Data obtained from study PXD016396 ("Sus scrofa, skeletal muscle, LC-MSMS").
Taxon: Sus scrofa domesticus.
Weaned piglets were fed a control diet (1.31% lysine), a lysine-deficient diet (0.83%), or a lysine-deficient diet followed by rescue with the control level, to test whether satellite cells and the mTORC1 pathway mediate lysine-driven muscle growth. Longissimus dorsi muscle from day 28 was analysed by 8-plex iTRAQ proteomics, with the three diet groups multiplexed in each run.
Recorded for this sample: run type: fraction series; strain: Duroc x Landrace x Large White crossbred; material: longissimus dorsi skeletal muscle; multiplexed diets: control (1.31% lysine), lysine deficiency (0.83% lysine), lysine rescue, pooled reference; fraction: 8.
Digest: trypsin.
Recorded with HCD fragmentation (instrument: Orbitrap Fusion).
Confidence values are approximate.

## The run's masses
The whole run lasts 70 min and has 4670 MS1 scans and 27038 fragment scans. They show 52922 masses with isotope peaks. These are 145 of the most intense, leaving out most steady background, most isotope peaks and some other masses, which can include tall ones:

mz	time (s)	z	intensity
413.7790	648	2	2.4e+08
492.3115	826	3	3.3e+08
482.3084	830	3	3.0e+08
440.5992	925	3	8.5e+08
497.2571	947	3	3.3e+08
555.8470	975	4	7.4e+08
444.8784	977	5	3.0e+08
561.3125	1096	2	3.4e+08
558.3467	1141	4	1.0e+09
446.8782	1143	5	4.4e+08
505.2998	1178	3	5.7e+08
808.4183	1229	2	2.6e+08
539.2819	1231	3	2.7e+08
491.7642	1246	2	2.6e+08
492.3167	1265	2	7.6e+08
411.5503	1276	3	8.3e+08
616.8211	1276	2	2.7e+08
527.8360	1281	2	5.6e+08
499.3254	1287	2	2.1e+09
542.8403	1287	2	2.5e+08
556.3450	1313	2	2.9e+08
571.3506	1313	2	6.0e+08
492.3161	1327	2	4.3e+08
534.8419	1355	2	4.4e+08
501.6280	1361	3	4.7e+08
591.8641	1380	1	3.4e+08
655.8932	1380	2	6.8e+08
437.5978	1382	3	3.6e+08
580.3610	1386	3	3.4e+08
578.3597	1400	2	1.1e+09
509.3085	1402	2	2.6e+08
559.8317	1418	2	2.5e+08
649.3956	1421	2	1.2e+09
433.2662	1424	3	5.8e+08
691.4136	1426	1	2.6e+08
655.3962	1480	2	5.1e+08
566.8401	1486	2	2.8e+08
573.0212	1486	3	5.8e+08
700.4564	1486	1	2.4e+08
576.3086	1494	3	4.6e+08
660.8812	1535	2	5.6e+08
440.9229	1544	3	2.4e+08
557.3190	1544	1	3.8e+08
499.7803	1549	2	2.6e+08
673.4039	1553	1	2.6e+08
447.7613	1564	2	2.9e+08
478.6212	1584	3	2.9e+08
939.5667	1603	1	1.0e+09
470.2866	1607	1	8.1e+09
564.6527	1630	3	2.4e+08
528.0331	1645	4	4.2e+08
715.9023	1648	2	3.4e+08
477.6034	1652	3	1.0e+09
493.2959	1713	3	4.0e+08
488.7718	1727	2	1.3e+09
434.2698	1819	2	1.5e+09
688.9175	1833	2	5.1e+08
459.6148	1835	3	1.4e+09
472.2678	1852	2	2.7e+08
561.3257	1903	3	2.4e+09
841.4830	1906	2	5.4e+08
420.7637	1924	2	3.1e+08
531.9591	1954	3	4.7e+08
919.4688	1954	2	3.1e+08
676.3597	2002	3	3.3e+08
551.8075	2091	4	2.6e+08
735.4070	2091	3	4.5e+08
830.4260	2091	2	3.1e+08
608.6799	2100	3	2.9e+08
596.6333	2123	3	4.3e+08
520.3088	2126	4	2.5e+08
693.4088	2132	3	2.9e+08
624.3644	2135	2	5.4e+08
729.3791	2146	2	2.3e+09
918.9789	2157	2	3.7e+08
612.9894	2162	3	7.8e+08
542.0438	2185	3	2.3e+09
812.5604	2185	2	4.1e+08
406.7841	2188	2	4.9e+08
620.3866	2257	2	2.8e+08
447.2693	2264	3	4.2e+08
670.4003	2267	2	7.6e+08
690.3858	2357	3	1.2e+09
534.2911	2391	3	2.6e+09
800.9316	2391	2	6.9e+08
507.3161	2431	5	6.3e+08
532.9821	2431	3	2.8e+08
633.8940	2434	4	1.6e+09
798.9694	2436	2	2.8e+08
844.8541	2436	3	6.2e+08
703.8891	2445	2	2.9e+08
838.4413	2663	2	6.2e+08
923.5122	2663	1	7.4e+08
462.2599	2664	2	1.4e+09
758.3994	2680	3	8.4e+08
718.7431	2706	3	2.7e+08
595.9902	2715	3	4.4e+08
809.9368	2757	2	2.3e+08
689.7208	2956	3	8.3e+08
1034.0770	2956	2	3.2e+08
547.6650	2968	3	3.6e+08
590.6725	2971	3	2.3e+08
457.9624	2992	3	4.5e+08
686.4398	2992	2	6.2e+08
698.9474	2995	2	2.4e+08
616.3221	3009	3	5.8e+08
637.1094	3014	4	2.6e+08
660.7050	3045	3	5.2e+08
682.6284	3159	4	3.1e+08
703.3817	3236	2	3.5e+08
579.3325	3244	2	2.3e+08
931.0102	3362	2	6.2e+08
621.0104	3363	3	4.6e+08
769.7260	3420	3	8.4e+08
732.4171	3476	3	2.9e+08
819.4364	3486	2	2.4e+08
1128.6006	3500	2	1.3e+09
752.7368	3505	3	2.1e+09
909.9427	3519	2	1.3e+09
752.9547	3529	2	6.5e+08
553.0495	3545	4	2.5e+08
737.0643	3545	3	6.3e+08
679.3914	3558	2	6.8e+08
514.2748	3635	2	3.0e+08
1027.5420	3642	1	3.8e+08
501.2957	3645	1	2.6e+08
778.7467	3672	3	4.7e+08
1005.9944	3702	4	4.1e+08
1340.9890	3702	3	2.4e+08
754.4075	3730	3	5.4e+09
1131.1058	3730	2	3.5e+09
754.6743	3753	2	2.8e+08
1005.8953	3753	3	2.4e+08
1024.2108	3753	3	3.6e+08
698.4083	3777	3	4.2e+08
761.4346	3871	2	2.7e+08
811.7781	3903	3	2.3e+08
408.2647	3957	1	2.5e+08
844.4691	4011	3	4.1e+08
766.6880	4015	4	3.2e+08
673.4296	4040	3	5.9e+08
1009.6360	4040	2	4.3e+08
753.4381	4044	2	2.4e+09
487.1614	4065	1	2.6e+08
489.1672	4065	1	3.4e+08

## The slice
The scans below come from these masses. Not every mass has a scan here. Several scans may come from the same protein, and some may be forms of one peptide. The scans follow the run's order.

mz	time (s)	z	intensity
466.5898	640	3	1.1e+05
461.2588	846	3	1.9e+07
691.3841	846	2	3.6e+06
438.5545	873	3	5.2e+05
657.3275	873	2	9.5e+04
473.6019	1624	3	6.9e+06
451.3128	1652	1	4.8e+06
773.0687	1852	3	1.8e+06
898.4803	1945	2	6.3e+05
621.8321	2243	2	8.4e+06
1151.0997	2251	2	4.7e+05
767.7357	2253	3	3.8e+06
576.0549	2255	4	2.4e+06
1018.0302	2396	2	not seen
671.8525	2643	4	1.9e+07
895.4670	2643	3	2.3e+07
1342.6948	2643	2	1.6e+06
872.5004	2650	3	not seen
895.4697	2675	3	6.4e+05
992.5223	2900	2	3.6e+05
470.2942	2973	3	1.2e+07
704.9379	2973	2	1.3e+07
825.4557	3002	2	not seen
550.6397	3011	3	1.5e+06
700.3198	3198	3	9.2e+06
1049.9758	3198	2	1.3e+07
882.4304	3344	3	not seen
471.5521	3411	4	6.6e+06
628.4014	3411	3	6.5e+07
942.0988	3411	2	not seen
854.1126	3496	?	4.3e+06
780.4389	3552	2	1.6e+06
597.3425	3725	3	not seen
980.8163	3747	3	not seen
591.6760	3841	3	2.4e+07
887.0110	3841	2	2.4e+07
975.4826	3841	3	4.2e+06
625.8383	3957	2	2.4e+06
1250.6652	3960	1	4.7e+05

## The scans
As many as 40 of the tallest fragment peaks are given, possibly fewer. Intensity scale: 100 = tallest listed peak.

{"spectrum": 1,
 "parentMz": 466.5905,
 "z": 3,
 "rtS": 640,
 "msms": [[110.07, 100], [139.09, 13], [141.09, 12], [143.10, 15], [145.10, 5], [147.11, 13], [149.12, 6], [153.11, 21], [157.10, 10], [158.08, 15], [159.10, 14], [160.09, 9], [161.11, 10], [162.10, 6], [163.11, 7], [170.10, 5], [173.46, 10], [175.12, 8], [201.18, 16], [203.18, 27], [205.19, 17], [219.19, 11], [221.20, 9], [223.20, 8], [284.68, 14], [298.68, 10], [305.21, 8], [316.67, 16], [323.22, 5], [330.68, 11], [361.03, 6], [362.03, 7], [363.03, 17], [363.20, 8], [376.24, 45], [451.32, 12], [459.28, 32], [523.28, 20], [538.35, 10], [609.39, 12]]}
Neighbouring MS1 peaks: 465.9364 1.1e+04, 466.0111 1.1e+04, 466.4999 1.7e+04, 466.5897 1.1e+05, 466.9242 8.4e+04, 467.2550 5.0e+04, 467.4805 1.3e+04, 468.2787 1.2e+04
Top candidate: (+304.21)-AM(+15.99)HEASK(+304.21)
P(correct): 0.99
Source protein: Myc box-dependent-interacting protein 1 isoform X10 (A0A480SLK3)
Matched peaks:
y_1: 451.32
y_2: 538.35
y_3: 609.39
b_1: 376.24
b_2: 523.28
b_3++: 330.68
imm(H): 110.07
cleaved tag: 305.21

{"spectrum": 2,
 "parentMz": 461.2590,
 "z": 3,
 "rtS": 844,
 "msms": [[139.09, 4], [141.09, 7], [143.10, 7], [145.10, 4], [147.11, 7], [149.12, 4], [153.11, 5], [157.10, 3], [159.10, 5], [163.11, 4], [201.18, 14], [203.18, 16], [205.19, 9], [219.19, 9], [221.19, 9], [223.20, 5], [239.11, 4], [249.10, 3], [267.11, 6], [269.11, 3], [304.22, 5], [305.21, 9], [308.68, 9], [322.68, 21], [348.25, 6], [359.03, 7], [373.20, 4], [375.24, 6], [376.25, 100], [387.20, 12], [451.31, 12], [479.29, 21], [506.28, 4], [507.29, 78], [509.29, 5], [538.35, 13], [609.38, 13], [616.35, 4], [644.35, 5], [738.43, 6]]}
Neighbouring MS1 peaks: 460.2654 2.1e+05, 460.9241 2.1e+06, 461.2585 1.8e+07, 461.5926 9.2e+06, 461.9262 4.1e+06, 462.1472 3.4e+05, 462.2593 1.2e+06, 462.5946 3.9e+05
Relative to scan 1, the neutral mass is about 15.99 Da lighter. Recurring here: scan 1's b_1, y_1, y_2 and y_3. Shifted by that mass, divided by the ion's charge: scan 1's b_2 to 507.29, b_3++ to 322.68.
Top candidate: (+304.21)-AMHEASK(+304.21)
P(correct): 0.99
Source protein: Myc box-dependent-interacting protein 1 isoform X10 (A0A480SLK3)
Matched peaks:
y_1: 451.31
y_2: 538.35
y_3: 609.38
y_4: 738.43
b_1: 376.25
b_2: 507.29
b_3: 644.35
b_3++: 322.68
b_4++: 387.20
a_1: 348.25
a_2: 479.29
a_3: 616.35
internal HE-CO: 239.11
internal HE-H2O: 249.10
internal HE: 267.11
internal MH: 269.11
cleaved tag: 305.21

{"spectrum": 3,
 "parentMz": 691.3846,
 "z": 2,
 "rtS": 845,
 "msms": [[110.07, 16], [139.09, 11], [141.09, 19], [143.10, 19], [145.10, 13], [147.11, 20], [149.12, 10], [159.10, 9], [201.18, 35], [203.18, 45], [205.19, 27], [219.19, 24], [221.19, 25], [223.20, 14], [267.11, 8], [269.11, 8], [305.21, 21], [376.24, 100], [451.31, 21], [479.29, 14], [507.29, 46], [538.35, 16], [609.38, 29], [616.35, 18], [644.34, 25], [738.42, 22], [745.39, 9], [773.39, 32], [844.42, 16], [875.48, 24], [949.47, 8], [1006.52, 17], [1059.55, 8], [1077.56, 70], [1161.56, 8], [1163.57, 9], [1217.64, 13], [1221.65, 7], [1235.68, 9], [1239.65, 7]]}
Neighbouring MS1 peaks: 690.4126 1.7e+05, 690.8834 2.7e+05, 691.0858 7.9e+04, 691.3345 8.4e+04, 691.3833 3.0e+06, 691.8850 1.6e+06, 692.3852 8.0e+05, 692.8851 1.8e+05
The same neutral mass as scan 2, at another charge and at about the same time. The peaks in common include scan 2's b_1, b_2, b_3, y_1, y_2, y_3 and y_4.
Top candidate: (+304.21)-AMHEASK(+304.21)
P(correct): 0.99
Source protein: Myc box-dependent-interacting protein 1 isoform X10 (A0A480SLK3)
Matched peaks:
y_1: 451.31
y_2: 538.35
y_3: 609.38
y_4: 738.42
y_5: 875.48
y_6: 1006.52
b_1: 376.24
b_2: 507.29
b_3: 644.34
b_4: 773.39
b_5: 844.42
a_2: 479.29
a_3: 616.35
a_4: 745.39
internal HE: 267.11
internal MH: 269.11
imm(H): 110.07
cleaved tag: 305.21

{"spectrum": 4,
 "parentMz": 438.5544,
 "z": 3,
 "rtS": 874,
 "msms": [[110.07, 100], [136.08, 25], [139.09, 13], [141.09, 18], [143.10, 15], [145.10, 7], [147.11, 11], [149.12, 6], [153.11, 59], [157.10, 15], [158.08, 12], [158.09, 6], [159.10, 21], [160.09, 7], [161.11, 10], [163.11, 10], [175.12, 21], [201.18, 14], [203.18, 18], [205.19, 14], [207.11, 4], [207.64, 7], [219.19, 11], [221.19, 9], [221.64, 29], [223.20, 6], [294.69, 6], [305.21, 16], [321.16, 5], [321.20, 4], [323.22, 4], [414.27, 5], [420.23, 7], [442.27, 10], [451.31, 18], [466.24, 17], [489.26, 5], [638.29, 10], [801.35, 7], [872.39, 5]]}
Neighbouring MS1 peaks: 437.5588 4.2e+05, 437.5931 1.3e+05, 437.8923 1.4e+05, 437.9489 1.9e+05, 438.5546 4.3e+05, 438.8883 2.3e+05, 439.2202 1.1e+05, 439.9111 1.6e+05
Top candidate: (+304.21)-HAYGDQYR
P(correct): 0.99
Source protein: a variant or close relative of Isocitrate dehydrogenase [NADP], mitochondrial (IDH2, P33198)
Matched peaks:
y_1: 175.12
y_3: 466.24
y_5: 638.29
y_6: 801.35
y_7: 872.39
b_1: 442.27
b_1++: 221.64
y_1-NH3: 158.09
y_2-NH3: 321.16
a_1: 414.27
imm(H): 110.07
imm(Y): 136.08

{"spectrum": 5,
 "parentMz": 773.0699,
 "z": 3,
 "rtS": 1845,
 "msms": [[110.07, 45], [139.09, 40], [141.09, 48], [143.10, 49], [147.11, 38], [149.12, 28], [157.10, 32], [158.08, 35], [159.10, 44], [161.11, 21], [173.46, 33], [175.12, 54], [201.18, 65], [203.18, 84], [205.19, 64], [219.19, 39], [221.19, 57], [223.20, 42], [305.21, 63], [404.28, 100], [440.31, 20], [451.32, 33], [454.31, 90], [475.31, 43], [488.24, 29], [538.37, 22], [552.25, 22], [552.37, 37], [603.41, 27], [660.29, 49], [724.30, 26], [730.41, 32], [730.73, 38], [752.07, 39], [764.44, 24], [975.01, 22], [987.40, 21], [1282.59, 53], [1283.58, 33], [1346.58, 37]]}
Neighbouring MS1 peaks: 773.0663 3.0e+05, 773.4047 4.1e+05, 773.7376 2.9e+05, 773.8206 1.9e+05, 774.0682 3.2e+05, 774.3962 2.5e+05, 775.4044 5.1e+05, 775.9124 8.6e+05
Top candidate: (+304.21)-VAK(+304.21)PVVEM(+15.99)DGDEM(+15.99)TR
P(correct): 0.99
Source protein: Isocitrate dehydrogenase [NADP], mitochondrial (IDH2, P33198)
Matched peaks:
y_1: 175.12
b_1: 404.28
b_2: 475.31
b_3++: 454.31
b_5++: 552.37
y_4-CH4SO: 488.24
y_6-CH4SO: 660.29
y_12-CH4SO: 1346.58

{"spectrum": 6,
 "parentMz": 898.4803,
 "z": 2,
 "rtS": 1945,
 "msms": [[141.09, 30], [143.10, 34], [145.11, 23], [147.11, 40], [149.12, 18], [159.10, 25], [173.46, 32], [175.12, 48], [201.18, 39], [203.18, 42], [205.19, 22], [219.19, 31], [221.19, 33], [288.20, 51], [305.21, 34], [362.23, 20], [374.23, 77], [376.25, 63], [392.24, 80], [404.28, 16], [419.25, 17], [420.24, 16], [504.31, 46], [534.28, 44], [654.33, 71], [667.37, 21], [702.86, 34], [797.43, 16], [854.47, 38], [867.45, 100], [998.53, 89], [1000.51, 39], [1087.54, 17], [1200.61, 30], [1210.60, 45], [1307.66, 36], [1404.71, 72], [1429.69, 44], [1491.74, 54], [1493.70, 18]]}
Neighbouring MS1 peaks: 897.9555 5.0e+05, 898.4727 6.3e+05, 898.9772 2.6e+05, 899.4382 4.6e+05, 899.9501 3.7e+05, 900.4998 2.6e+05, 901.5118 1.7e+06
Top candidate: (+304.21)-SPPPDGSPAATPEIR
P(correct): 0.99
Source protein: Myc box-dependent-interacting protein 1 isoform X10 (A0A480SLK3)
Matched peaks:
y_1: 175.12
y_2: 288.20
y_8: 854.47
y_10: 998.53
y_12: 1210.60
y_13: 1307.66
y_13++: 654.33
y_14: 1404.71
y_14++: 702.86
b_1: 392.24

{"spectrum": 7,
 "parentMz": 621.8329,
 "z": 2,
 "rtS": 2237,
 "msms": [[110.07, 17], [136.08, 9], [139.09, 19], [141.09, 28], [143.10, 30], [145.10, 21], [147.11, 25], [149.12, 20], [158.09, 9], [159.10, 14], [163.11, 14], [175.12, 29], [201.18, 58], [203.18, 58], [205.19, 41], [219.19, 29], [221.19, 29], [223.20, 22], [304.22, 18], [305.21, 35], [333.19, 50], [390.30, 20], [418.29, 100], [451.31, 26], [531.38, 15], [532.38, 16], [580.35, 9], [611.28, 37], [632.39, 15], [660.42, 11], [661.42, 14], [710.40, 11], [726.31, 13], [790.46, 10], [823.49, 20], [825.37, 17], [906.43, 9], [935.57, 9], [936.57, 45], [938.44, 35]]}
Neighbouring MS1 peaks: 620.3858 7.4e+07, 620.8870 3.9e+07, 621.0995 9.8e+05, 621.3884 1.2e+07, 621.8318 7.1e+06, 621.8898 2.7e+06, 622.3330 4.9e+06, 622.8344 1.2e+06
Top candidate: (+304.21)-LVDYDSAR
P(correct): 0.99
Source protein: Myc box-dependent-interacting protein 1 isoform X10 (A0A480SLK3)
Matched peaks:
y_1: 175.12
y_3: 333.19
y_5: 611.28
y_6: 726.31
y_7: 825.37
b_1: 418.29
b_3: 632.39
y_1-NH3: 158.09
a_1: 390.30
imm(Y): 136.08

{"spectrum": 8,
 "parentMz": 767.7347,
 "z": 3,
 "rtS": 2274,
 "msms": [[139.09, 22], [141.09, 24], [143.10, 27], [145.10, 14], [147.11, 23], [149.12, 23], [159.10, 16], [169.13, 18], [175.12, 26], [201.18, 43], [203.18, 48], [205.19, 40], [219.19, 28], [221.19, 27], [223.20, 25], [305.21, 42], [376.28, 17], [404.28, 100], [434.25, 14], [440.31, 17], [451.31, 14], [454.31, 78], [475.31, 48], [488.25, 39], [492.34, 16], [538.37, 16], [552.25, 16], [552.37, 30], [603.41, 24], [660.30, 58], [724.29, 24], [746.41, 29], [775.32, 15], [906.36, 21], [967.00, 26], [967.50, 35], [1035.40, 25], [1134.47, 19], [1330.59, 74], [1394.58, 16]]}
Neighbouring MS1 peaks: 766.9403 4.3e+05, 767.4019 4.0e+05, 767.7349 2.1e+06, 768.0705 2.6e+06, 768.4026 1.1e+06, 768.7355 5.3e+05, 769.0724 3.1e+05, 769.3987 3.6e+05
Relative to scan 5, this peptide measures about 16.01 Da lighter. Shared peaks include that scan's b_1, b_2, b_3++, b_5++ and y_1.
Top candidate: (+304.21)-VAK(+304.21)PVVEMDGDEM(+15.99)TR
P(correct): 0.98
Source protein: Isocitrate dehydrogenase [NADP], mitochondrial (IDH2, P33198)
Matched peaks:
y_1: 175.12
y_4: 552.25
y_6: 724.29
y_12: 1394.58
b_1: 404.28
b_2: 475.31
b_3++: 454.31
b_5++: 552.37
y_4-CH4SO: 488.25
y_8-CH4SO: 906.36
y_9-CH4SO: 1035.40
y_12-CH4SO: 1330.59
a_1: 376.28
parent-CH4SO+++: 746.41

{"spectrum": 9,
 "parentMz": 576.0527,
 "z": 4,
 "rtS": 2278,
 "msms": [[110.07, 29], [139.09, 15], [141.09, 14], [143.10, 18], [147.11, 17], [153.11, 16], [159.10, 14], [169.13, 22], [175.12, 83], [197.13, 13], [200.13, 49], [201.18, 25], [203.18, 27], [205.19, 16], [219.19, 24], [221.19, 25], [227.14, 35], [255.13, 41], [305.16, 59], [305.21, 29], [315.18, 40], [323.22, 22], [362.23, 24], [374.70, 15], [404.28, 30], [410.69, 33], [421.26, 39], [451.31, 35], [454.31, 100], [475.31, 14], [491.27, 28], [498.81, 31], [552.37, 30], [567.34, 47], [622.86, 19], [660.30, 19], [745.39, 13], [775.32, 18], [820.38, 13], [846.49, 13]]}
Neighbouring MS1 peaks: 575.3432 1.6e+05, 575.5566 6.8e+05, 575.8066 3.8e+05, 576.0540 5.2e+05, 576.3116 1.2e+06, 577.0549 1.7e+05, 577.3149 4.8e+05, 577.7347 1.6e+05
The same neutral mass as scan 8, in a different charge state and at about the same time. A modification may sit on another residue here, which would move the fragments between the two sites. Shared peaks include scan 8's b_1, b_2, b_3++, b_5++ and y_1.
Top candidate: (+304.21)-VAK(+304.21)PVVEM(+15.99)DGDEMTR
P(correct): 0.50
Also possible: (+304.21)-VAK(+304.21)PVVEMDGDEM(+15.99)TR 0.35
Localization is not certain.
Source protein: Isocitrate dehydrogenase [NADP], mitochondrial (IDH2, P33198)
Matched peaks, assuming the first:
y_1: 175.12
b_1: 404.28
b_2: 475.31
b_3++: 454.31
b_5++: 552.37
cleaved tag: 305.21

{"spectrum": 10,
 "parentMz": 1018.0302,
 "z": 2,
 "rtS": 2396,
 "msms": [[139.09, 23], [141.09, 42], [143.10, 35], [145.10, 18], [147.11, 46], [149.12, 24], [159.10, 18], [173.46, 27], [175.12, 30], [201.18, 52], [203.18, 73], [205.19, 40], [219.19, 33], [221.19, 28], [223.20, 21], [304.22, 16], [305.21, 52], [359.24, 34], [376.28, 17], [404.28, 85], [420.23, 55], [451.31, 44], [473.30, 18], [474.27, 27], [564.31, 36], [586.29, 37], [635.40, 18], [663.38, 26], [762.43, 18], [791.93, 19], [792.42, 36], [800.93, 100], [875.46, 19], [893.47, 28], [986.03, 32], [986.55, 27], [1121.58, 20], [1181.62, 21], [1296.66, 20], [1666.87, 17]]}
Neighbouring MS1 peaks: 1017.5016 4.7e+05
Top candidate: (+304.21)-VC(+57.02)VETVESGAM(+15.99)TK(+304.21)
P(correct): 0.99
Source protein: Isocitrate dehydrogenase [NADP], mitochondrial (IDH2, P33198)
Matched peaks:
y_1: 451.31
b_1: 404.28
b_2: 564.31
b_3: 663.38
b_4: 792.42
b_5: 893.47
b_7: 1121.58
y_3-CH4SO: 635.40
b_5-H2O: 875.46
a_1: 376.28
parent-CH4SO++: 986.03

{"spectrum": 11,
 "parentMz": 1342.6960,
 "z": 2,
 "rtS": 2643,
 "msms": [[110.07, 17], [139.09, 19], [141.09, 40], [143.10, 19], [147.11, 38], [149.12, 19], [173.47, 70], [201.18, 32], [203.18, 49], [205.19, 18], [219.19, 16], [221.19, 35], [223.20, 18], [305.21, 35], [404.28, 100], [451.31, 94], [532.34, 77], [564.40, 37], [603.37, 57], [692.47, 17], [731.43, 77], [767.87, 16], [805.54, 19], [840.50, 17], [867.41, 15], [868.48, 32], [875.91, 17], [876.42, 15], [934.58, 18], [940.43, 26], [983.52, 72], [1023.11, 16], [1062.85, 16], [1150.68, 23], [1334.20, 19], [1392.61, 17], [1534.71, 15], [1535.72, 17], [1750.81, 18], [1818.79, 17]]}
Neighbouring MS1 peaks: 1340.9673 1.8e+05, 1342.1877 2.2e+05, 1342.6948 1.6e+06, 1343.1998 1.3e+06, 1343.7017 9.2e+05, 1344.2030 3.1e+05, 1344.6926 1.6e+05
Top candidate: (+304.21)-VQAQHDYTATDTDELQLK(+304.21)
P(correct): 0.99
Source protein: Myc box-dependent-interacting protein 1 isoform X10 (A0A480SLK3)
Matched peaks:
y_1: 451.31
y_2: 564.40
y_3: 692.47
y_4: 805.54
y_5: 934.58
y_7: 1150.68
b_1: 404.28
b_2: 532.34
b_3: 603.37
b_4: 731.43
b_5: 868.48
b_6: 983.52
b_11: 1534.71
b_11++: 767.87
b_13: 1750.81
b_13++: 875.91
b_14++: 940.43
b_13-NH3++: 867.41
parent-NH3++: 1334.20
imm(H): 110.07
b_11 iso1: 1535.72

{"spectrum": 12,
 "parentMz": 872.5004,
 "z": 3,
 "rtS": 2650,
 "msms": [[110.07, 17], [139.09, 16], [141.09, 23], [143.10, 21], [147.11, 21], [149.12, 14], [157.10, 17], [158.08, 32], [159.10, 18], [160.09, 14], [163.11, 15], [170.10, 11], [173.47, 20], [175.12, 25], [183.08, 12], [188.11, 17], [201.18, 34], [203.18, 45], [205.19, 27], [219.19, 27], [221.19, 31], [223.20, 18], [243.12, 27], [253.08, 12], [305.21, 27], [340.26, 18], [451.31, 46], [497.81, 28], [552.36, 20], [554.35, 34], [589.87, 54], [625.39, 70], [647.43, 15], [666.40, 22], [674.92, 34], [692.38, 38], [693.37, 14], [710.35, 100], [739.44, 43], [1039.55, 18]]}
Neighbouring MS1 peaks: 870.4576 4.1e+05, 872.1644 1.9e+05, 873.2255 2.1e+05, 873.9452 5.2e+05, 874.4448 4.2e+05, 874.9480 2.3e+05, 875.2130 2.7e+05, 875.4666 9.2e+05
Top candidate: (+304.21)-K(+304.21)EQLAAVEVTEQETK(+304.21)
P(correct): 0.99
Source protein: non-specific serine/threonine protein kinase (A0A480QN34)
Matched peaks:
y_1: 451.31
y_2: 552.36
y_6: 1039.55
b_3++: 497.81
b_4++: 554.35
b_5++: 589.87
b_6++: 625.39
b_7++: 674.92
b_8++: 739.44
b_7-NH3++: 666.40

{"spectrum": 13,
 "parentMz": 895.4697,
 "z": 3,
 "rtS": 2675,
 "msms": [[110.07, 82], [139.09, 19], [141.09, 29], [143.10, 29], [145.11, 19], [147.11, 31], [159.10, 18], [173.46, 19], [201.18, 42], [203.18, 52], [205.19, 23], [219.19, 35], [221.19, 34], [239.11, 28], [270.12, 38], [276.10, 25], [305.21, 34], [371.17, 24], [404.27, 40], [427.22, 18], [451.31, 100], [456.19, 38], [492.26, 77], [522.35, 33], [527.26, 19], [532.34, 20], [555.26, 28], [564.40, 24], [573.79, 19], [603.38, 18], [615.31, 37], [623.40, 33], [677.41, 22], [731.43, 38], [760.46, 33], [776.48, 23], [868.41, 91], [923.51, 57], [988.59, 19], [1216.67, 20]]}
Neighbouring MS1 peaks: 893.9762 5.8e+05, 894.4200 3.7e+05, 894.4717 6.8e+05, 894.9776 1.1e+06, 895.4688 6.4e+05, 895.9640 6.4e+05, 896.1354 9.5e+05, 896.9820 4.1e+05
The same neutral mass as scan 11, at another charge. The peaks in common include scan 11's b_1, b_2, b_3, b_4, y_1 and y_2.
Top candidate: (+304.21)-VQAQHDYTATDTDELQLK(+304.21)
P(correct): 0.90
Source protein: Myc box-dependent-interacting protein 1 isoform X10 (A0A480SLK3)
Matched peaks:
y_1: 451.31
y_2: 564.40
b_1: 404.27
b_2: 532.34
b_3: 603.38
b_4: 731.43
b_6++: 492.26
b_7++: 573.79
b_8-H2O++: 615.31
imm(H): 110.07

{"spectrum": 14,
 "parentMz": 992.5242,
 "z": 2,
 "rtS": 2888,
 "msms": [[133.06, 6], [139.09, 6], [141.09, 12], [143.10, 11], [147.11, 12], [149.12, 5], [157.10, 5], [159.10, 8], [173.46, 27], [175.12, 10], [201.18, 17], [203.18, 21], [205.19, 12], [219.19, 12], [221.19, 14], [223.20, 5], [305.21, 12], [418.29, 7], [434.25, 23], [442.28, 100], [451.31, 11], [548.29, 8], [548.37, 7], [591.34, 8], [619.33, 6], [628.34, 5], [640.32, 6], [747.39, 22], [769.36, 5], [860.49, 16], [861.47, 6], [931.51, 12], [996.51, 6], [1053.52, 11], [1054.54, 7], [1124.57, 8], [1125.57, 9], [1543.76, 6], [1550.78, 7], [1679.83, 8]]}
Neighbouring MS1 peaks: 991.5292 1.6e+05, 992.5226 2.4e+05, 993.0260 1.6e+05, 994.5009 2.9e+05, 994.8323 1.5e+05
Top candidate: (+304.21)-EGGAQLAGPAAEADPLGR
P(correct): 0.99
Source protein: E3 ubiquitin-protein ligase RNF114 (RNF114, Q6J1I8)
Matched peaks:
y_1: 175.12
y_4: 442.28
y_6: 628.34
y_10: 996.51
y_11: 1053.52
y_12: 1124.57
y_17: 1550.78
b_1: 434.25
b_3: 548.29
b_4: 619.33
b_5: 747.39
b_6: 860.49
b_7: 931.51
a_4: 591.34
cleaved tag: 305.21
y_12 iso1: 1125.57

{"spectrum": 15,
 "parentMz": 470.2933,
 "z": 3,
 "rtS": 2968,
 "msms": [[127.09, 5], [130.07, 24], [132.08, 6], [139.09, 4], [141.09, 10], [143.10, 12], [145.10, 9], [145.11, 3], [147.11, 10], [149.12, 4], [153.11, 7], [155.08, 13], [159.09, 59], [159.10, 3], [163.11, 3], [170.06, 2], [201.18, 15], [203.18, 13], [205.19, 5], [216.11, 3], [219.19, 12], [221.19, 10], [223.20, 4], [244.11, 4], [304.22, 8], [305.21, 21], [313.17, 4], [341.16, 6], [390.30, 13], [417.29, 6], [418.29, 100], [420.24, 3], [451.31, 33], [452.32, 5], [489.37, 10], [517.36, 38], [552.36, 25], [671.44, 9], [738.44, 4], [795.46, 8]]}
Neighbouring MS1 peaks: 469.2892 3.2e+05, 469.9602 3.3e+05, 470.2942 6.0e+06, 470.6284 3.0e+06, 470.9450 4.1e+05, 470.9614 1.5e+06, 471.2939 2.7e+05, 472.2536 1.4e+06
Top candidate: (+304.21)-LVPGWTK(+304.21)
P(correct): 0.99
Source protein: Isocitrate dehydrogenase [NADP], mitochondrial (IDH2, P33198)
Matched peaks:
y_1: 451.31
y_2: 552.36
y_3: 738.44
y_4: 795.46
b_1: 418.29
b_2: 517.36
b_4: 671.44
a_1: 390.30
a_2: 489.37
internal PG-CO: 127.09
internal PG: 155.08
internal PGW: 341.16
imm(W): 159.09

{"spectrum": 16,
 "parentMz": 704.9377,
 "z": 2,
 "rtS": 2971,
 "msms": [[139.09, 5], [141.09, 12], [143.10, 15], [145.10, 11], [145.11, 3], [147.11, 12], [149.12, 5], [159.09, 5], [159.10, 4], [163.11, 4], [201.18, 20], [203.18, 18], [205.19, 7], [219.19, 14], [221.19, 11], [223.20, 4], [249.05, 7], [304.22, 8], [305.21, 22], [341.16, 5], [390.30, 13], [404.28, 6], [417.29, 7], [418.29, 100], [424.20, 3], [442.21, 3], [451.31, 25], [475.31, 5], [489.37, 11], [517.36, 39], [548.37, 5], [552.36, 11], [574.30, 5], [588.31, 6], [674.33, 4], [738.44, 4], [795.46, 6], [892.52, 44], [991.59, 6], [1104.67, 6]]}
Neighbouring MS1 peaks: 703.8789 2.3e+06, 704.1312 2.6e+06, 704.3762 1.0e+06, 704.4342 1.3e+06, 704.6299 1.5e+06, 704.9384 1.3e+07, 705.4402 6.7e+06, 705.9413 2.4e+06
Same neutral mass as scan 15, in a different charge state and at about the same time. Shared peaks include scan 15's b_1, b_2, y_1, y_2, y_3 and y_4.
Top candidate: (+304.21)-LVPGWTK(+304.21)
P(correct): 0.99
Source protein: Isocitrate dehydrogenase [NADP], mitochondrial (IDH2, P33198)
Matched peaks:
y_1: 451.31
y_2: 552.36
y_3: 738.44
y_4: 795.46
y_5: 892.52
y_6: 991.59
b_1: 418.29
b_2: 517.36
a_1: 390.30
a_2: 489.37
internal PGW: 341.16
internal PGWT: 442.21
imm(W): 159.09

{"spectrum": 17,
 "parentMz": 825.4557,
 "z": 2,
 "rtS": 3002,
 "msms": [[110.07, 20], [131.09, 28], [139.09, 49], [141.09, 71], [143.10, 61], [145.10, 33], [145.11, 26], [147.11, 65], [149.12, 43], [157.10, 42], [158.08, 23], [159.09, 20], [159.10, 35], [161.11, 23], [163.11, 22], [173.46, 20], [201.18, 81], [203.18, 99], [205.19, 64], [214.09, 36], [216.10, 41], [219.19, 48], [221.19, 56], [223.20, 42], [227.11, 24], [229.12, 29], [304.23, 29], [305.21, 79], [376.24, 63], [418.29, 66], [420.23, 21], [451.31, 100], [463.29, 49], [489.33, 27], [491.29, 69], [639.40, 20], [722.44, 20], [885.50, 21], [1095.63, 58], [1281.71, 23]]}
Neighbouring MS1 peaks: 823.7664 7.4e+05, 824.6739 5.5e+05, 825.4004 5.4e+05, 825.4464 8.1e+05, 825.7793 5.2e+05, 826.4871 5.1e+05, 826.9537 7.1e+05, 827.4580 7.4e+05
Top candidate: (+304.21)-WPLYM(+15.99)STK(+304.21)
P(correct): 0.90
Source protein: Isocitrate dehydrogenase [NADP], mitochondrial (IDH2, P33198)
Matched peaks:
y_1: 451.31
y_3: 639.40
b_1: 491.29
y_4-CH4SO: 722.44
y_5-CH4SO: 885.50
y_7-CH4SO: 1095.63
a_1: 463.29
imm(W): 159.09

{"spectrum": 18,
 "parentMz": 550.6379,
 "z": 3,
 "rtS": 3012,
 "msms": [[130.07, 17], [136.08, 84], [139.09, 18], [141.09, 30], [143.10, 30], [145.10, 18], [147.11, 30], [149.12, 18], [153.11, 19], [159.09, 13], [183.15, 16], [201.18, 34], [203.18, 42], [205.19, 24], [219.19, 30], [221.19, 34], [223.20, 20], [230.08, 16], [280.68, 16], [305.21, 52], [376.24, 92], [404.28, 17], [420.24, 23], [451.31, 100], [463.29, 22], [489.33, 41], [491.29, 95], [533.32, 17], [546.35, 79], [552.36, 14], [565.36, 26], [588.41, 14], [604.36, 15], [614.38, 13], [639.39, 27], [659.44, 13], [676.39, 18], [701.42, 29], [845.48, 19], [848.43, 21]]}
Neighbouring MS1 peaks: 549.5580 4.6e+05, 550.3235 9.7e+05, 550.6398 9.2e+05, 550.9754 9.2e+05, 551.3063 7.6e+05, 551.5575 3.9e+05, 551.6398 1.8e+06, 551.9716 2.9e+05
The same neutral mass as scan 17, at another charge and at about the same time. Shared peaks include scan 17's b_1, y_1 and y_3.
Top candidate: (+304.21)-WPLYM(+15.99)STK(+304.21)
P(correct): 0.98
Source protein: Isocitrate dehydrogenase [NADP], mitochondrial (IDH2, P33198)
Matched peaks:
y_1: 451.31
y_2: 552.36
y_3: 639.39
b_1: 491.29
b_3: 701.42
a_1: 463.29
imm(Y): 136.08
imm(W): 159.09

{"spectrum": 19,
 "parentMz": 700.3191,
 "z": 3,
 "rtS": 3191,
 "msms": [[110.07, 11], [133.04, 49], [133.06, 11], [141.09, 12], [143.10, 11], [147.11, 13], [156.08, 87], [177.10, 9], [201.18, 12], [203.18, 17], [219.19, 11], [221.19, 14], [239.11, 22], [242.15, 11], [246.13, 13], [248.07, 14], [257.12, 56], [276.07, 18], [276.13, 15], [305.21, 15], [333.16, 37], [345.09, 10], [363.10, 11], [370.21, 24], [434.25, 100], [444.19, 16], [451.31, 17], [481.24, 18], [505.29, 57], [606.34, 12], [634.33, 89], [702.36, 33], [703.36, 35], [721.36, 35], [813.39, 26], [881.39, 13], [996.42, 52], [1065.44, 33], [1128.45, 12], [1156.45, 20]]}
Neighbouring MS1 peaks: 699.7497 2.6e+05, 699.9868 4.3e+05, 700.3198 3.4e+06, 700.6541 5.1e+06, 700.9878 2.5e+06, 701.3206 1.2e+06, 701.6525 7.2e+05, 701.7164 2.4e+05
Top candidate: (+304.21)-EAESC(+57.02)DC(+57.02)LQGFQLTH
P(correct): 0.99
Source protein: Tubulin beta chain (TUBB, Q767L7)
Matched peaks:
y_1: 156.08
y_2: 257.12
y_3: 370.21
y_6: 702.36
b_1: 434.25
b_2: 505.29
b_3: 634.33
b_4: 721.36
b_5: 881.39
b_6: 996.42
b_7: 1156.45
y_2-H2O: 239.11
y_4-NH3: 481.24
y_7-NH3: 813.39
b_4-H2O: 703.36
a_3: 606.34
a_7: 1128.45
internal LQ: 242.15
internal SC(+57.02): 248.07
internal C(+57.02)D: 276.07
internal FQ: 276.13
internal QGF: 333.16
internal SC(+57.02)D-H2O: 345.09
internal SC(+57.02)D: 363.10
imm(H): 110.07
imm(C(cam)): 133.04

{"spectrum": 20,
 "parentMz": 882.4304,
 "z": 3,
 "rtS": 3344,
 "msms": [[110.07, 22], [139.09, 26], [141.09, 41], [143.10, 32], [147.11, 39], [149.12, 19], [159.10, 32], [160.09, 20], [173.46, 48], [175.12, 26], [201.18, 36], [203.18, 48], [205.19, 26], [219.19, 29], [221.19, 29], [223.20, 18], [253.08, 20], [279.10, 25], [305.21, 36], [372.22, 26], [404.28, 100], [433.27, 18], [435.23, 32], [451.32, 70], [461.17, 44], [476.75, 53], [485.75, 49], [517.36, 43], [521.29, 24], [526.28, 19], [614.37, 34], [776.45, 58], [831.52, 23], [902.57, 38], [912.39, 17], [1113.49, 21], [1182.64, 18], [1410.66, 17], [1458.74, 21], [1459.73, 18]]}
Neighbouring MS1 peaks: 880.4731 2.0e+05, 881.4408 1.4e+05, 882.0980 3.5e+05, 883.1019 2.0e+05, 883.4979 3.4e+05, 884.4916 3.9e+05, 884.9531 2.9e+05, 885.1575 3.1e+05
Top candidate: (+304.21)-QQHGNTVVGQITVDMM(+15.99)YGGMR picked at isotope +3
P(correct): 0.25
Also possible: (+304.21)-QQHGNTVVGQITVDM(+15.99)MYGGMR picked at isotope +3 0.20; (+304.21)-QQHGNTVVGQITVDMMYGGM(+15.99)R picked at isotope +3 0.05
Localization is not certain.
Source protein: Citrate synthase, mitochondrial (CS, P00889), if the peptide is right
Matched peaks, assuming the first:
y_1: 175.12
b_1: 433.27
b_5++: 435.23
b_6++: 485.75
b_6-H2O++: 476.75
b_7-H2O++: 526.28
imm(H): 110.07

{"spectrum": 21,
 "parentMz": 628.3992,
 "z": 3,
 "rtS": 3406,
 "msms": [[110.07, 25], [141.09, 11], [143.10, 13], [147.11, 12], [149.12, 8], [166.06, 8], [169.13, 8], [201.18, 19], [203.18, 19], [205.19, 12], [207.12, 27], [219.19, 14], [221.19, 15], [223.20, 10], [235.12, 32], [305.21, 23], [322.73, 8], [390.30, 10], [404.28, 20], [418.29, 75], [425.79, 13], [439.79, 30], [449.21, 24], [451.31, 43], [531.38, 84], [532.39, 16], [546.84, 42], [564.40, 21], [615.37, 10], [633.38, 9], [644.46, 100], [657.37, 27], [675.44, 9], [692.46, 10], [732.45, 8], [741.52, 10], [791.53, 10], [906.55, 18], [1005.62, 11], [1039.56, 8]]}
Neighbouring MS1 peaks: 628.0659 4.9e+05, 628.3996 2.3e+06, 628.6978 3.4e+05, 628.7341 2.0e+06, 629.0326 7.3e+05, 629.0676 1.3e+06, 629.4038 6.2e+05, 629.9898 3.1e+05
Top candidate: (+304.21)-LILPHVDVQLK(+304.21)
P(correct): 0.99
Source protein: Isocitrate dehydrogenase [NADP], mitochondrial (IDH2, P33198)
Matched peaks:
y_1: 451.31
y_2: 564.40
y_3: 692.46
y_4: 791.53
y_5: 906.55
y_6: 1005.62
b_1: 418.29
b_2: 531.38
b_3: 644.46
b_4: 741.52
b_5++: 439.79
b_7++: 546.84
y_3-NH3: 675.44
a_1: 390.30
internal PH-CO: 207.12
internal PH: 235.12
internal PHVD: 449.21
imm(H): 110.07

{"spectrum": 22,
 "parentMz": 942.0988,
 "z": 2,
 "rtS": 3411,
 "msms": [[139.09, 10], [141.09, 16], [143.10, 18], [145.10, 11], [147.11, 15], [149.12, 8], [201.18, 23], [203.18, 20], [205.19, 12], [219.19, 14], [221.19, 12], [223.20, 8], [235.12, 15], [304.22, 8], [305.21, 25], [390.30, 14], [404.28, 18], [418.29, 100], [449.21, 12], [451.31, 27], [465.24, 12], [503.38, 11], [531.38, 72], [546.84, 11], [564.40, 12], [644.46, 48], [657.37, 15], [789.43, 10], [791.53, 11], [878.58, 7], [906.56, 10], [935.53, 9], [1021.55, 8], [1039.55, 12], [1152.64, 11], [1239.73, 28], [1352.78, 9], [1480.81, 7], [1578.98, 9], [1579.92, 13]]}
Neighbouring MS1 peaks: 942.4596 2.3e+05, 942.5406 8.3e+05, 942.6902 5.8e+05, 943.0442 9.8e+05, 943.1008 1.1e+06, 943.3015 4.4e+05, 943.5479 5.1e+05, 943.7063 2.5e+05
The same neutral mass as scan 21, in a different charge state and at about the same time. Shared peaks include scan 21's b_1, b_2, b_3, b_7++, y_1, y_2, y_4 and y_5.
Top candidate: (+304.21)-LILPHVDVQLK(+304.21)
P(correct): 0.99
Source protein: Isocitrate dehydrogenase [NADP], mitochondrial (IDH2, P33198)
Matched peaks:
y_1: 451.31
y_2: 564.40
y_4: 791.53
y_5: 906.56
y_8: 1239.73
b_1: 418.29
b_2: 531.38
b_3: 644.46
b_5: 878.58
b_7++: 546.84
a_1: 390.30
a_2: 503.38
internal PH: 235.12
internal PHVD: 449.21

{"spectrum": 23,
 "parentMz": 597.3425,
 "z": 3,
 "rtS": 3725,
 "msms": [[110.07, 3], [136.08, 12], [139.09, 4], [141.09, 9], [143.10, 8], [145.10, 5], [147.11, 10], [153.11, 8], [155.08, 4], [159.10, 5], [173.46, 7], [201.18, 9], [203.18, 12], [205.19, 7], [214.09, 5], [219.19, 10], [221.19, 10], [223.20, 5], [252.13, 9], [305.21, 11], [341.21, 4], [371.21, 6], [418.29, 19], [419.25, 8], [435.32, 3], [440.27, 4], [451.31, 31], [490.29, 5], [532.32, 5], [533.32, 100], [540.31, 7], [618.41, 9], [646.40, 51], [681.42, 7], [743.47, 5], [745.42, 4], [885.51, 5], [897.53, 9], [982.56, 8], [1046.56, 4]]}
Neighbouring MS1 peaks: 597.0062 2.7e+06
Top candidate: (+304.21)-LDLPPGFM(+15.99)FK(+304.21) picked at isotope +1
P(correct): 0.95
Source protein: Myc box-dependent-interacting protein 1 isoform X10 (A0A480SLK3)
Matched peaks:
y_1: 451.31
y_3: 745.42
y_6: 1046.56
b_1: 418.29
b_2: 533.32
b_3: 646.40
b_4: 743.47
b_6: 897.53
y_3-CH4SO: 681.42
y_5-CH4SO: 885.51
y_6-CH4SO: 982.56
a_3: 618.41
internal PG: 155.08
internal PPG: 252.13

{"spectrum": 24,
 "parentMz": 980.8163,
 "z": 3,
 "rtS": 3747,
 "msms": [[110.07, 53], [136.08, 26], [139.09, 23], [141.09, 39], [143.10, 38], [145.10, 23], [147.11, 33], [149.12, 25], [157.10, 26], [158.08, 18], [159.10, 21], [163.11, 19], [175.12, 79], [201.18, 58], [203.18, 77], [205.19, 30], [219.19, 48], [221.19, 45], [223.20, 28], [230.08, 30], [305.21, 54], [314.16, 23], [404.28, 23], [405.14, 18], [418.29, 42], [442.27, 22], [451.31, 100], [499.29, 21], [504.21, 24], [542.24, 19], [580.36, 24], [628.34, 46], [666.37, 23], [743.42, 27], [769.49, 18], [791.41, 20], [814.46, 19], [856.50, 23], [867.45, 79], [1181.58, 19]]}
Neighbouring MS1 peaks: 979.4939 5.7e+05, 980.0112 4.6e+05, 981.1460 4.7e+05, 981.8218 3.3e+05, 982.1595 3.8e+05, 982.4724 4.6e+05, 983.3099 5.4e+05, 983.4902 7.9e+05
Top candidate: (+304.21)-M(+15.99)TLSNPSELDELMSEEAYEK(+304.21)
P(correct): 0.90
Source protein: Glycine cleavage system H protein (GCSH, A0A4X1SYE3)
Matched peaks:
y_1: 451.31
y_2: 580.36
y_3: 743.42
y_4: 814.46
b_3: 666.37
b_5: 867.45
internal PSELD: 542.24
imm(Y): 136.08

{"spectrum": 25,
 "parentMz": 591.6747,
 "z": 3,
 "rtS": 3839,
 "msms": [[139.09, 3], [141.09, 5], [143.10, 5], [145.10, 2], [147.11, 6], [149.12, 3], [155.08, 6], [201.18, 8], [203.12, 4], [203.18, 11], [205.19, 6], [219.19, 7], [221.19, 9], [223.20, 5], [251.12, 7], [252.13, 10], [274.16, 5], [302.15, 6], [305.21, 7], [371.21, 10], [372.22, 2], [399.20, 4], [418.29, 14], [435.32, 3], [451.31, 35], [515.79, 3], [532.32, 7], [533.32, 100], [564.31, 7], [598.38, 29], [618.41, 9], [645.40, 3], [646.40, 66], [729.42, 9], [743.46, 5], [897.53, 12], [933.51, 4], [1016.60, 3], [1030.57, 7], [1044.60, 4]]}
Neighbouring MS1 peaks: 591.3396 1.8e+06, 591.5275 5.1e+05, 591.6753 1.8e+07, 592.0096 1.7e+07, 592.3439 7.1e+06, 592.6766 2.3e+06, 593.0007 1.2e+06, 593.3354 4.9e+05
Top candidate: (+304.21)-LDLPPGFMFK(+304.21)
P(correct): 0.99
Source protein: Myc box-dependent-interacting protein 1 isoform X10 (A0A480SLK3)
Matched peaks:
y_1: 451.31
y_2: 598.38
y_3: 729.42
y_5: 933.51
y_6: 1030.57
y_6++: 515.79
y_7++: 564.31
b_1: 418.29
b_2: 533.32
b_3: 646.40
b_4: 743.46
b_6: 897.53
b_7: 1044.60
a_3: 618.41
a_7: 1016.60
internal PG: 155.08
internal PPG: 252.13
internal PGF: 302.15
internal PPGF: 399.20

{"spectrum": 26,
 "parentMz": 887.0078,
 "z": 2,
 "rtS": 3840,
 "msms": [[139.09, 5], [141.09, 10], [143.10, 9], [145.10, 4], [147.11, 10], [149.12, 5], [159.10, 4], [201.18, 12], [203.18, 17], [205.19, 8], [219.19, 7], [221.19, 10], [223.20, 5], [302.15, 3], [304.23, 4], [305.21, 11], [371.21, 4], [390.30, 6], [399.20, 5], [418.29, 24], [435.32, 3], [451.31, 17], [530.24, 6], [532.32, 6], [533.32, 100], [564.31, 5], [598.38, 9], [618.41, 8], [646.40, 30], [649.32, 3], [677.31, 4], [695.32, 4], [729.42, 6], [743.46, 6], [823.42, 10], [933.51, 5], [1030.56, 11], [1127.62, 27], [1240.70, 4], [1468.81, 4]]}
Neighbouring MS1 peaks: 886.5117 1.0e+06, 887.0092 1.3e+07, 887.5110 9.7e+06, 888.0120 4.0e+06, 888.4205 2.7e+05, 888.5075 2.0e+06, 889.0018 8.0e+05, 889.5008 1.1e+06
Same neutral mass as scan 25, at another charge and at about the same time. Recurring here: that scan's b_3, b_4, y_1, y_2, y_3, y_5, y_6 and y_7++.
Top candidate: (+304.21)-LDLPPGFMFK(+304.21)
P(correct): 0.99
Source protein: Myc box-dependent-interacting protein 1 isoform X10 (A0A480SLK3)
Matched peaks:
y_1: 451.31
y_2: 598.38
y_3: 729.42
y_5: 933.51
y_6: 1030.56
y_7: 1127.62
y_7++: 564.31
y_8: 1240.70
b_1: 418.29
b_2: 533.32
b_3: 646.40
b_4: 743.46
a_1: 390.30
a_3: 618.41
internal PGF: 302.15
internal PPGF: 399.20
internal PPGFM: 530.24
internal PPGFMF: 677.31

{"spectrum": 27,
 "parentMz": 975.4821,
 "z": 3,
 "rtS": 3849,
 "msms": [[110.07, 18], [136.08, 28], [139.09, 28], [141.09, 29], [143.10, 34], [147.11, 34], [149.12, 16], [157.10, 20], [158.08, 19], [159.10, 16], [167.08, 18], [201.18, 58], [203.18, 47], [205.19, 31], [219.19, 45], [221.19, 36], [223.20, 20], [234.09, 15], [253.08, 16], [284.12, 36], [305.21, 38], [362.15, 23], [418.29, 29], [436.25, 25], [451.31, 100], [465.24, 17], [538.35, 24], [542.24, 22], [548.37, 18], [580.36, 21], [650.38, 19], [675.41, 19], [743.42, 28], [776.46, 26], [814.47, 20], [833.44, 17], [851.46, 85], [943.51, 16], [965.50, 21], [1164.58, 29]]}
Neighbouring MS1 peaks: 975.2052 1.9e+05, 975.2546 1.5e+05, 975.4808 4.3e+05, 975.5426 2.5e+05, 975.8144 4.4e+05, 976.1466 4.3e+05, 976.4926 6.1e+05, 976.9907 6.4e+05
Relative to scan 24, the neutral mass is about 16.00 Da lighter. Shared peaks include that scan's y_1, y_2, y_3 and y_4. Shifted by that mass: that scan's b_3 to 650.38, b_5 to 851.46.
Top candidate: (+304.21)-MTLSNPSELDELMSEEAYEK(+304.21)
P(correct): 0.90
Source protein: Glycine cleavage system H protein (GCSH, A0A4X1SYE3)
Matched peaks:
y_1: 451.31
y_2: 580.36
y_3: 743.42
y_4: 814.47
y_5: 943.51
b_1: 436.25
b_3: 650.38
b_5: 851.46
b_8: 1164.58
b_5-H2O: 833.44
internal PSELD: 542.24
imm(Y): 136.08

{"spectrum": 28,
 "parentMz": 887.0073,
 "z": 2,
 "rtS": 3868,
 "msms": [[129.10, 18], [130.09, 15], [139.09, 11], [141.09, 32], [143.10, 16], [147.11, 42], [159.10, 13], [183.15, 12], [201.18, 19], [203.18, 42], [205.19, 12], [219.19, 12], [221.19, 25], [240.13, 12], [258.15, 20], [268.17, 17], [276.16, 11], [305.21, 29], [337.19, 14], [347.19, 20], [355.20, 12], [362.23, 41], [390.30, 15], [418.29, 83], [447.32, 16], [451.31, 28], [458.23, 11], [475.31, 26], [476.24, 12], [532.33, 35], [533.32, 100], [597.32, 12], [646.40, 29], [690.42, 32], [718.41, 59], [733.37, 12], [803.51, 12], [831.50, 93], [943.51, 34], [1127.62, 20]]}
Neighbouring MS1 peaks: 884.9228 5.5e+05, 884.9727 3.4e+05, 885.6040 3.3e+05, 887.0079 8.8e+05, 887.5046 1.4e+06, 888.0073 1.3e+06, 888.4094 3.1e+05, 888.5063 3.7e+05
The same precursor as scan 26 and at about the same time. Shared peaks include that scan's b_1, b_2, b_3, y_1 and y_7.
Top candidate: (+304.21)-LDLPPGFMFK(+304.21)
P(correct): 0.90
Source protein: Myc box-dependent-interacting protein 1 isoform X10 (A0A480SLK3)
Matched peaks:
y_1: 451.31
y_7: 1127.62
b_1: 418.29
b_2: 533.32
b_3: 646.40
a_1: 390.30

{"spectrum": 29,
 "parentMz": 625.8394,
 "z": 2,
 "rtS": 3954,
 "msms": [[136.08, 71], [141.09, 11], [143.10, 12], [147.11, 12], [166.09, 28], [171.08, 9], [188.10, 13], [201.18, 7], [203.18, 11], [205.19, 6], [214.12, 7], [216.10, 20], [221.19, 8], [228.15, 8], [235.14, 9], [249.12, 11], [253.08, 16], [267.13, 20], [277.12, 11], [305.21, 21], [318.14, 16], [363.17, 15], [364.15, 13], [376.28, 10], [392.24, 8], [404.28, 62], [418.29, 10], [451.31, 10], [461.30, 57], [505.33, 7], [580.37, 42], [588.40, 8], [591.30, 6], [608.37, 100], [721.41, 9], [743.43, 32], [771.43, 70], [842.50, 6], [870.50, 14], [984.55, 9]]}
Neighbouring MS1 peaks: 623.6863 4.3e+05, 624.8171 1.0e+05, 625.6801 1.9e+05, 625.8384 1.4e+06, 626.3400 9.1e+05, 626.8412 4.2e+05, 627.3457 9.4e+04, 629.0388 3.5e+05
Top candidate: (+304.21)-VGFYVNTF
P(correct): 0.99
Source protein: Myc box-dependent-interacting protein 1 isoform X10 (A0A480SLK3)
Matched peaks:
y_1: 166.09
y_2: 267.13
b_1: 404.28
b_2: 461.30
b_3: 608.37
b_4: 771.43
b_5: 870.50
b_6: 984.55
y_2-H2O: 249.12
y_3-H2O: 363.17
y_3-NH3: 364.15
a_1: 376.28
a_3: 580.37
a_4: 743.43
a_5: 842.50
internal NT-CO: 188.10
internal VN: 214.12
internal NT: 216.10
imm(Y): 136.08

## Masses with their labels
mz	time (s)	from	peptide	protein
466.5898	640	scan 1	(+304.21)-AM(+15.99)HEASK(+304.21)	Myc box-dependent-interacting protein 1 isoform X10 (A0A480SLK3)
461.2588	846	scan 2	(+304.21)-AMHEASK(+304.21)	Myc box-dependent-interacting protein 1 isoform X10 (A0A480SLK3)
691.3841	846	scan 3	(+304.21)-AMHEASK(+304.21)	Myc box-dependent-interacting protein 1 isoform X10 (A0A480SLK3)
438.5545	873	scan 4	(+304.21)-HAYGDQYR	a variant or close relative of IDH2
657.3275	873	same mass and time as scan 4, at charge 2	(+304.21)-HAYGDQYR	a variant or close relative of IDH2
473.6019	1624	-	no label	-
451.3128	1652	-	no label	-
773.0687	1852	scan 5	(+304.21)-VAK(+304.21)PVVEM(+15.99)DGDEM(+15.99)TR	IDH2
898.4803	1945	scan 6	(+304.21)-SPPPDGSPAATPEIR	Myc box-dependent-interacting protein 1 isoform X10 (A0A480SLK3)
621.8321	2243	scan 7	(+304.21)-LVDYDSAR	Myc box-dependent-interacting protein 1 isoform X10 (A0A480SLK3)
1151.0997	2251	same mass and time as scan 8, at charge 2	(+304.21)-VAK(+304.21)PVVEMDGDEM(+15.99)TR	IDH2
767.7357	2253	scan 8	(+304.21)-VAK(+304.21)PVVEMDGDEM(+15.99)TR	IDH2
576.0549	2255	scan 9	(+304.21)-VAK(+304.21)PVVEM(+15.99)DGDEMTR (site uncertain)	IDH2
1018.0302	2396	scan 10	(+304.21)-VC(+57.02)VETVESGAM(+15.99)TK(+304.21)	IDH2
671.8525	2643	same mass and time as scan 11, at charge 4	(+304.21)-VQAQHDYTATDTDELQLK(+304.21)	Myc box-dependent-interacting protein 1 isoform X10 (A0A480SLK3)
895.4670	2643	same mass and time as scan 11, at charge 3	(+304.21)-VQAQHDYTATDTDELQLK(+304.21)	Myc box-dependent-interacting protein 1 isoform X10 (A0A480SLK3)
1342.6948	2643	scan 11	(+304.21)-VQAQHDYTATDTDELQLK(+304.21)	Myc box-dependent-interacting protein 1 isoform X10 (A0A480SLK3)
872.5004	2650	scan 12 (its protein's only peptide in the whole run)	(+304.21)-K(+304.21)EQLAAVEVTEQETK(+304.21)	non-specific serine/threonine protein kinase (A0A480QN34) (rests on one peptide)
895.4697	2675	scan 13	(+304.21)-VQAQHDYTATDTDELQLK(+304.21)	Myc box-dependent-interacting protein 1 isoform X10 (A0A480SLK3)
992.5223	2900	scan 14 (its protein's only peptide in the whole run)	(+304.21)-EGGAQLAGPAAEADPLGR	RNF114 (rests on one peptide)
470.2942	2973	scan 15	(+304.21)-LVPGWTK(+304.21)	IDH2
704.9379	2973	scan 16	(+304.21)-LVPGWTK(+304.21)	IDH2
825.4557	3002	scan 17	(+304.21)-WPLYM(+15.99)STK(+304.21)	IDH2
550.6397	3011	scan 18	(+304.21)-WPLYM(+15.99)STK(+304.21)	IDH2
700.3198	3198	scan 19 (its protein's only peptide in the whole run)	(+304.21)-EAESC(+57.02)DC(+57.02)LQGFQLTH	TUBB (rests on one peptide)
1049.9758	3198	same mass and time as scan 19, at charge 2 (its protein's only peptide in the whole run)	(+304.21)-EAESC(+57.02)DC(+57.02)LQGFQLTH	TUBB (rests on one peptide)
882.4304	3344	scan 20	(+304.21)-QQHGNTVVGQITVDMM(+15.99)YGGMR picked at isotope +3 (only a guess)	CS, if the peptide is right
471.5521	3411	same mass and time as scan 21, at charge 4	(+304.21)-LILPHVDVQLK(+304.21)	IDH2
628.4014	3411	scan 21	(+304.21)-LILPHVDVQLK(+304.21)	IDH2
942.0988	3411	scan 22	(+304.21)-LILPHVDVQLK(+304.21)	IDH2
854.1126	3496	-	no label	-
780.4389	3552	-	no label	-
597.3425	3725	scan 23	(+304.21)-LDLPPGFM(+15.99)FK(+304.21) picked at isotope +1	Myc box-dependent-interacting protein 1 isoform X10 (A0A480SLK3)
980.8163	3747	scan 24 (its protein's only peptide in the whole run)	(+304.21)-M(+15.99)TLSNPSELDELMSEEAYEK(+304.21)	GCSH (rests on one peptide)
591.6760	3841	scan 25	(+304.21)-LDLPPGFMFK(+304.21)	Myc box-dependent-interacting protein 1 isoform X10 (A0A480SLK3)
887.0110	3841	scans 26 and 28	(+304.21)-LDLPPGFMFK(+304.21)	Myc box-dependent-interacting protein 1 isoform X10 (A0A480SLK3)
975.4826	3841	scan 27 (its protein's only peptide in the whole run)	(+304.21)-MTLSNPSELDELMSEEAYEK(+304.21)	GCSH (rests on one peptide)
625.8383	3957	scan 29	(+304.21)-VGFYVNTF	Myc box-dependent-interacting protein 1 isoform X10 (A0A480SLK3)
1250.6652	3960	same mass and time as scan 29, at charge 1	(+304.21)-VGFYVNTF	Myc box-dependent-interacting protein 1 isoform X10 (A0A480SLK3)

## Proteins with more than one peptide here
- Scans 1, 2, 3, 6, 7, 11, 13, 23, 25, 26, 28 and 29: 6 peptides of Myc box-dependent-interacting protein 1 isoform X10 (A0A480SLK3). These scans cover residues 74-80, 147-154, 204-211, 282-296 and 407-434 of its 485 residues.
- Scans 4, 5, 8, 9, 10, 15, 16, 17, 18, 21 and 22: 6 peptides of Isocitrate dehydrogenase [NADP], mitochondrial (IDH2, P33198) or of its close relatives.